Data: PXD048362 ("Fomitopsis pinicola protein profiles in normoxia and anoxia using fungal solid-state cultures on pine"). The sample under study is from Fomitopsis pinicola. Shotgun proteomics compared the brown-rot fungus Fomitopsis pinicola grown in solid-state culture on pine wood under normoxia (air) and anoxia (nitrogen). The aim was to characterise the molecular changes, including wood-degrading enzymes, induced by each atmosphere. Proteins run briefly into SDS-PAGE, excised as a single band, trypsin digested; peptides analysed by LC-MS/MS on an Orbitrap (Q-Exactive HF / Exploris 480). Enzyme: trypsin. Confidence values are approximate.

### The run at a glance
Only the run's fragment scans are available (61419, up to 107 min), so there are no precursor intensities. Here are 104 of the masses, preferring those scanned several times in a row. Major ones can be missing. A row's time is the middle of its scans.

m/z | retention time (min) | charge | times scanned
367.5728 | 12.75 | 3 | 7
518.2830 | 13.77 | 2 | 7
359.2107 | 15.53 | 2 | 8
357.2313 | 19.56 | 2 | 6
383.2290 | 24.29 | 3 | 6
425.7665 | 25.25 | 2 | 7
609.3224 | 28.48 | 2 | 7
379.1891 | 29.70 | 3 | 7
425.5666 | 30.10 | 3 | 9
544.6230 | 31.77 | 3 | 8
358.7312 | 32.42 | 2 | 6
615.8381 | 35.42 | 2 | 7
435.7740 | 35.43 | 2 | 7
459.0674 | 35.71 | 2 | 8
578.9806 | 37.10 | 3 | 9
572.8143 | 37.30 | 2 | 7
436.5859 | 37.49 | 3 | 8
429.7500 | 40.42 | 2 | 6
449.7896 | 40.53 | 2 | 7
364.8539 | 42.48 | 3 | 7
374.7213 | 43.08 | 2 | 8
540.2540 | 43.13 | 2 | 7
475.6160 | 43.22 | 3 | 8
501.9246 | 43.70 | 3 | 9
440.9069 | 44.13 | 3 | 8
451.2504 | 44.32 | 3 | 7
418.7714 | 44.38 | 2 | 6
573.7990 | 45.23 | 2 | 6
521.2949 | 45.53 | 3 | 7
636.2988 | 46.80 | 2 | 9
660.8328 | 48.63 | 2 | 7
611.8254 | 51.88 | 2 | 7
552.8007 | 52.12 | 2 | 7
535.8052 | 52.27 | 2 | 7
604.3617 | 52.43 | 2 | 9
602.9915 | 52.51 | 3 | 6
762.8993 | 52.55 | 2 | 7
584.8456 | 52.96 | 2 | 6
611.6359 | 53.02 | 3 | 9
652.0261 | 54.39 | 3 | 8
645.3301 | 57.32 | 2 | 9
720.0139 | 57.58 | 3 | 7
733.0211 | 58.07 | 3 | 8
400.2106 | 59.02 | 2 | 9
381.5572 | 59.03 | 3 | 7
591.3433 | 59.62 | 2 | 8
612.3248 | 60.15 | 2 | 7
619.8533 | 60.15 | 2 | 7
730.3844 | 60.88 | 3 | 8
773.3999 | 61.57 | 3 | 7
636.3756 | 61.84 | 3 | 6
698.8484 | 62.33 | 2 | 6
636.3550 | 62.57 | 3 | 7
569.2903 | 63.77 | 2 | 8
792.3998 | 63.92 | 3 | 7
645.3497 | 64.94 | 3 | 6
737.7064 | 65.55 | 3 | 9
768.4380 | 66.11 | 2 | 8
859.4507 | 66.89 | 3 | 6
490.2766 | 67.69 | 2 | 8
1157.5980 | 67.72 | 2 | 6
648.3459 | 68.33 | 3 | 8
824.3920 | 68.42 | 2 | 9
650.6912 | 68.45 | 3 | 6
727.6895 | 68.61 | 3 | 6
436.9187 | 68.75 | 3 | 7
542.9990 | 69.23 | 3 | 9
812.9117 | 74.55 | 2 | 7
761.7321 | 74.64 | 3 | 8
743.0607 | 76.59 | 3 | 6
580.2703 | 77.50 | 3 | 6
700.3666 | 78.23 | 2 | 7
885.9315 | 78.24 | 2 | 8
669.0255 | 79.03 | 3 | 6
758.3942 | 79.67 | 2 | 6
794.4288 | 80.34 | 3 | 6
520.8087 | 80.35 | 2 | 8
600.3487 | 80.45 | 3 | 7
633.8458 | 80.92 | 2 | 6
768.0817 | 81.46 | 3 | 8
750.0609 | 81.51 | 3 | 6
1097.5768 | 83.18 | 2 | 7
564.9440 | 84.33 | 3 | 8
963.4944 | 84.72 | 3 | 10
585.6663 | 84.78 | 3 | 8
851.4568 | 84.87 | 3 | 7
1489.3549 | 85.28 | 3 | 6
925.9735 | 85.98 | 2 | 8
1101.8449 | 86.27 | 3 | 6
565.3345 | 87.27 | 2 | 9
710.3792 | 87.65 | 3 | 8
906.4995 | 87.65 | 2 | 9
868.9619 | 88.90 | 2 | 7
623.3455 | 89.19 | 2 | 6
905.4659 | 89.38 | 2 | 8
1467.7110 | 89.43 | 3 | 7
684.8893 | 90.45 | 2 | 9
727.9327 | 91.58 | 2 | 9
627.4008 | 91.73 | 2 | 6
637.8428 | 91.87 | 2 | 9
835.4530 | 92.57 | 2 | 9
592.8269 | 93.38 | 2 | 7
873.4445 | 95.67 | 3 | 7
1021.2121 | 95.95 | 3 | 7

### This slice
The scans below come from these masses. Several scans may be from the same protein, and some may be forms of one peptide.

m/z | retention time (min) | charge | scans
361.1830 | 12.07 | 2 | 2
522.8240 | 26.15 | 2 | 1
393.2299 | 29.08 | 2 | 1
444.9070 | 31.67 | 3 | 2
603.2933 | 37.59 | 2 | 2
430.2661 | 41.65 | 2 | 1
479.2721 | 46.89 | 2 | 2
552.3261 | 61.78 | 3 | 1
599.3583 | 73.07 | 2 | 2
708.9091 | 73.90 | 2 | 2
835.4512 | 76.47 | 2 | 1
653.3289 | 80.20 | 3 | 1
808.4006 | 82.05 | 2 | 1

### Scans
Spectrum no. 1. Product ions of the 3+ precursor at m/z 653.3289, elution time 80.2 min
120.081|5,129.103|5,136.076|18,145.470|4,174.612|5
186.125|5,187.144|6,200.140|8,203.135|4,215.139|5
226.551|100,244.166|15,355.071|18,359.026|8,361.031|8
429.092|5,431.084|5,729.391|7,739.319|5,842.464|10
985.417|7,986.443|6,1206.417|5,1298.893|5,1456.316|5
Top candidate: YGHFYAYTLIDELQPK
Est. probability: 90%
Peak labels: y2 +PK = 244.17; y6 = 729.39; y7 +I = 842.46; b6 = 739.32; y1-H2O = 129.10; b8-H2O = 985.42; imm. F = 120.08; imm. Y = 136.08

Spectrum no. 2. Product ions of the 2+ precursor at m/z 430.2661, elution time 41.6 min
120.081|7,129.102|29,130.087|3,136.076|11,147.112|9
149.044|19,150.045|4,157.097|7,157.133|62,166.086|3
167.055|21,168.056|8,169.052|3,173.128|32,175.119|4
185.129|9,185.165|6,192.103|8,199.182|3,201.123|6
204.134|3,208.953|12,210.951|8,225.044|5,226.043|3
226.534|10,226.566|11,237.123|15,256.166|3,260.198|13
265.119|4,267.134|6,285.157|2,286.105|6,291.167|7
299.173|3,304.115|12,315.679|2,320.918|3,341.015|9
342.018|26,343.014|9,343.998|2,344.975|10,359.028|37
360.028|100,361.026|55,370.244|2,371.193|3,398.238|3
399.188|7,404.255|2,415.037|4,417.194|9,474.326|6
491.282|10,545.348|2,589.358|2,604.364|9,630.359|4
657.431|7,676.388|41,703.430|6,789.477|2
Top candidate: GVVLSLSGK
Est. probability: 90%
Peak labels: y1 +K = 147.11; y2 +G = 204.13; y3 +S = 291.17; y4 +L = 404.26; y5 +S = 491.28; y6 +L = 604.36; y7 +V = 703.43; b2 +GV = 157.10; b3 +V = 256.17; y1-NH3 = 130.09; a2 = 129.10

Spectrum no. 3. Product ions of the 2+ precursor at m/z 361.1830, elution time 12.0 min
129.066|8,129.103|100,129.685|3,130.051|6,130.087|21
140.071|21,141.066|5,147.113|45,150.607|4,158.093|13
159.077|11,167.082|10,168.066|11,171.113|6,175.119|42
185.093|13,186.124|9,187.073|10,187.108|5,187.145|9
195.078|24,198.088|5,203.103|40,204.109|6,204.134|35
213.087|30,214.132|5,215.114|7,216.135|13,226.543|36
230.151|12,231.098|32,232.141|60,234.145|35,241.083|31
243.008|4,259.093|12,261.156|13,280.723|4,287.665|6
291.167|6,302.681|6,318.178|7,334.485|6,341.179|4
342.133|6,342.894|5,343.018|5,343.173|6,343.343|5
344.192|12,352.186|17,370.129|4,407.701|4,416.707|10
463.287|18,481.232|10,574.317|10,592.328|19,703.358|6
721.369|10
Top candidate: unidentified

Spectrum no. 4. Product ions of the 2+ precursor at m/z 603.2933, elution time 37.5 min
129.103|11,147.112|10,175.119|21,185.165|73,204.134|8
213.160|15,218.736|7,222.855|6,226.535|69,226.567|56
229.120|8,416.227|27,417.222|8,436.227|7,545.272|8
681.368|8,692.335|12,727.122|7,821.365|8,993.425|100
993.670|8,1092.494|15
Top candidate: IVGDEFEGPSR
Est. probability: 99%
Peak labels: y1 +R = 175.12; y4 +GPS = 416.23; y5 +E = 545.27; y6 +F = 692.34; y9 +GDE = 993.43; y10 +V = 1092.49; b2 +IV = 213.16; a2 = 185.17

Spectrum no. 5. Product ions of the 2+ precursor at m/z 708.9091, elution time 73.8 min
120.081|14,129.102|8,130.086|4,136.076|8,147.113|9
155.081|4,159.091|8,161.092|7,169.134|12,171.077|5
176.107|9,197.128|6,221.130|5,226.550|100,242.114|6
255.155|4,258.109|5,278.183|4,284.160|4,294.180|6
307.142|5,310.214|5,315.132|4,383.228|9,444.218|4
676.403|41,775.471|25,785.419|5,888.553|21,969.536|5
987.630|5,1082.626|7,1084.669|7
Top candidate: STSGPVLVPSVVFK
Est. probability: 99%
Peak labels: y1 +K = 147.11; y2 +F = 294.18; y6 = 676.40; y7 +V = 775.47; y8 +L = 888.55; y9 +V = 987.63; y10 +P = 1084.67; y1-H2O = 129.10; y1-NH3 = 130.09; b2-H2O = 171.08; b3-H2O = 258.11; b4-H2O = 315.13; a2 = 161.09; internal GP = 155.08; internal PV-CO = 169.13; internal PV = 197.13; internal SGP = 242.11; internal VPS = 284.16; internal PVL = 310.21; internal VPSV = 383.23; imm. F = 120.08

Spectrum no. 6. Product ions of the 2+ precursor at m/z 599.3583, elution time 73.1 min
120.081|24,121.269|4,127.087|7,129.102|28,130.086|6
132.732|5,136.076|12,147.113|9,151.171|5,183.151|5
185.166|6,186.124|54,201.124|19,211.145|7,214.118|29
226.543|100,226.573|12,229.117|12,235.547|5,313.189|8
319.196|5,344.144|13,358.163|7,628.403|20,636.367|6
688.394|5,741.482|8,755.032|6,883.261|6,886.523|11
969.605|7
Top candidate: VEDLLPLVTAK
Est. probability: 99%
Peak labels: y1 +K = 147.11; y3 +TA = 319.20; y6 +PLV = 628.40; y7 +L = 741.48; y9 +DL = 969.61; b2 +VE = 229.12; b3 +D = 344.14; y1-H2O = 129.10; y1-NH3 = 130.09; a2 = 201.12; internal EDL = 358.16

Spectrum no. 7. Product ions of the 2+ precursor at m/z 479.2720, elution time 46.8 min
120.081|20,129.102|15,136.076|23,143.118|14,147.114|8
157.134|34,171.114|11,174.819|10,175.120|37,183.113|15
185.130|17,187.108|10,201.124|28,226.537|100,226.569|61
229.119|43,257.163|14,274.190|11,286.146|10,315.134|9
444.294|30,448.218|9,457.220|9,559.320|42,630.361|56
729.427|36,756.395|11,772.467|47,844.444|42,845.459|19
Top candidate: LDVADAVVR
Est. probability: 99%
Peak labels: y1 +R = 175.12; y2 +V = 274.19; y4 +AV = 444.29; y5 +D = 559.32; y6 +A = 630.36; y7 +V = 729.43; y8 +D = 844.44; b2 +LD = 229.12; y2-NH3 = 257.16; a2 = 201.12; internal VA-CO = 143.12; internal VA = 171.11

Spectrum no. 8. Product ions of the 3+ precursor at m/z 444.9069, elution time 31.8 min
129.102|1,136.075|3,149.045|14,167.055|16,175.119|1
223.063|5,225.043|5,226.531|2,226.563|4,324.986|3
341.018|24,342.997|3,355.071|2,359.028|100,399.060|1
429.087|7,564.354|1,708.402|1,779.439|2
Top candidate: VYGPHASVLYAR
Est. probability: 90%
Peak labels: y1 +R = 175.12; y6 = 708.40; y7 +A = 779.44; imm. Y = 136.08

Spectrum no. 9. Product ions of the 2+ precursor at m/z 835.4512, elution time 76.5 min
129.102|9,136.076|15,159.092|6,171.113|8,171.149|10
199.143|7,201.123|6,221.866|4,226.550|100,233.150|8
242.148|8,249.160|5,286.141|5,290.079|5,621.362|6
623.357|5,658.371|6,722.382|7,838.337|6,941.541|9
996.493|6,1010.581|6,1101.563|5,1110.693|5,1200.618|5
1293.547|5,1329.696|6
Top candidate: GIAVEVC(cam)PISNEILR
Est. probability: 90%
Peak labels: y8 = 941.54; y9 +C(cam) = 1101.56; y10 +V = 1200.62; y11 +E = 1329.70; b2 +GI = 171.11; b3 +A = 242.15

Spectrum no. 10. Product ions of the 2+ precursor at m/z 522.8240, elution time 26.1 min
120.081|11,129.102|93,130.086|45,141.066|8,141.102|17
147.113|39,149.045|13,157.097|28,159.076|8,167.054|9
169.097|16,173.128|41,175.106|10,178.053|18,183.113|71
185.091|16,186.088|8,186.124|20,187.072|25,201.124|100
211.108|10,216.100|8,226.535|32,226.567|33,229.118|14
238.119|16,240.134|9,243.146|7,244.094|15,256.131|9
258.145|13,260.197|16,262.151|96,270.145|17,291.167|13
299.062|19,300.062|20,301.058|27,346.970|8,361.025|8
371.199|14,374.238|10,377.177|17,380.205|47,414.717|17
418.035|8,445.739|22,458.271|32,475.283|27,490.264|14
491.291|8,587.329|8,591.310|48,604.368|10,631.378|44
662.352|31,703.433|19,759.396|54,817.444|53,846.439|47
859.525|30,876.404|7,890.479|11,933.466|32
Relative to scan 2, the neutral mass is about 185.12 Da heavier. Recurring here: that scan's y1, y3, y6 and y7.
Top candidate: GKGVVLSLSGK
Est. probability: 90%
Peak labels: y1 +K = 147.11; y3 +SG = 291.17; y6 +LSL = 604.37; y7 +V = 703.43; y9 +GV = 859.53; b2 +GK = 186.12; b3 +G = 243.15; y1-H2O = 129.10; y1-NH3 = 130.09; b2-NH3 = 169.10

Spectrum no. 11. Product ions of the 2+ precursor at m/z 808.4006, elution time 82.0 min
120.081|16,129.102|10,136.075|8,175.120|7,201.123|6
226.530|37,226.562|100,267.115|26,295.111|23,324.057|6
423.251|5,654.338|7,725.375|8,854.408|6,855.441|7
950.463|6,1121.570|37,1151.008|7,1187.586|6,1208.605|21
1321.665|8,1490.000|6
Top candidate: MYISPAVEAFGFQR
Est. probability: 99%
Peak labels: y1 +R = 175.12; y5 = 654.34; y6 +A = 725.38; y7 +E = 854.41; y10 +PAV = 1121.57; y11 +S = 1208.61; y12 +I = 1321.67; b2 +MY = 295.11; a2 = 267.12; internal IS = 201.12; imm. F = 120.08; imm. Y = 136.08

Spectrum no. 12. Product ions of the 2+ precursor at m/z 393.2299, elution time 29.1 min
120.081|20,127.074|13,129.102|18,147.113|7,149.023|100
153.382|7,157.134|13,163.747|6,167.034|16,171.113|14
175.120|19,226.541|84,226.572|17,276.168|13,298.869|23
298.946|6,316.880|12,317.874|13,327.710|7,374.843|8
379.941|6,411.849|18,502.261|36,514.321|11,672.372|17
Top candidate: IGLPETR
Est. probability: 95%
Peak labels: y1 +R = 175.12; y2 +T = 276.17; y4 +PE = 502.26; y6 +GL = 672.37; b2 +IG = 171.11

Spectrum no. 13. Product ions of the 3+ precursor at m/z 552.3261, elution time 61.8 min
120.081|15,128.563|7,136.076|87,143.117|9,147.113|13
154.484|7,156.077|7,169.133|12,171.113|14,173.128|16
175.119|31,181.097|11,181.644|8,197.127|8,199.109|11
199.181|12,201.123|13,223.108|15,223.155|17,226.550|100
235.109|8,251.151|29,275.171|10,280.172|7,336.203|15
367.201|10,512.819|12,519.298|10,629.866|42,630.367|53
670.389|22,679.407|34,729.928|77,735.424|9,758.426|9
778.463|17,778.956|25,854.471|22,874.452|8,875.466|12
Top candidate: VPTVSFVVVGERPIR
Est. probability: 99%
Peak labels: y1 +R = 175.12; y5 = 670.39; y9(2+) = 512.82; y11(2+) +SF = 629.87; y12(2+) +V = 679.41; y13(2+) +T = 729.93; y14(2+) +P = 778.46; b2 +VP = 197.13; a2 = 169.13; imm. F = 120.08; y11(2+) 13C = 630.37

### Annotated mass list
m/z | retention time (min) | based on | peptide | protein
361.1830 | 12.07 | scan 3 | not assigned | -
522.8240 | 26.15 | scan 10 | GKGVVLSLSGK | Uncharacterized protein (S8DST3)
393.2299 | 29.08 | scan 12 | IGLPETR | ClpP/crotonase (A0A165R213)
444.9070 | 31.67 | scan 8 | VYGPHASVLYAR | Aminotransferase class V domain-containing protein (S8FB42)
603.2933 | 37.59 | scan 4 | IVGDEFEGPSR | Aminotransferase class V domain-containing protein (S8FB42)
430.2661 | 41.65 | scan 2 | GVVLSLSGK | Uncharacterized protein (S8DST3)
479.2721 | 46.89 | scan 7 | LDVADAVVR | Aminotransferase class V domain-containing protein (S8FB42)
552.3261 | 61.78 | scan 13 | VPTVSFVVVGERPIR | Aminotransferase class V domain-containing protein (S8FB42)
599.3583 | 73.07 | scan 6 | VEDLLPLVTAK | Aminotransferase class V domain-containing protein (S8FB42)
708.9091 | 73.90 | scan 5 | STSGPVLVPSVVFK | Uncharacterized protein (S8DST3)
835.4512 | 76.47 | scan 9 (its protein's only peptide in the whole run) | GIAVEVC(cam)PISNEILR | adenosine deaminase (A0A165PN49) (rests on one peptide)
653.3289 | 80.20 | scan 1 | YGHFYAYTLIDELQPK | Aminotransferase class V domain-containing protein (S8FB42)
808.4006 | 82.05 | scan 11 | MYISPAVEAFGFQR | Uncharacterized protein (S8DST3)

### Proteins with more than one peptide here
- Scans 1, 4, 6, 7, 8 and 13: 6 peptides of Aminotransferase class V domain-containing protein (FOMPIDRAFT_1053861, S8FB42, Fomitopsis schrenkii). These scans cover residues 156-166, 236-247, 333-358 and 376-400 of its 424 residues.
- Scans 2, 5, 10 and 11: 4 peptides of Uncharacterized protein (FOMPIDRAFT_66542, S8DST3, Fomitopsis schrenkii). These scans cover residues 285-295, 341-354 and 484-497 of its 548 residues.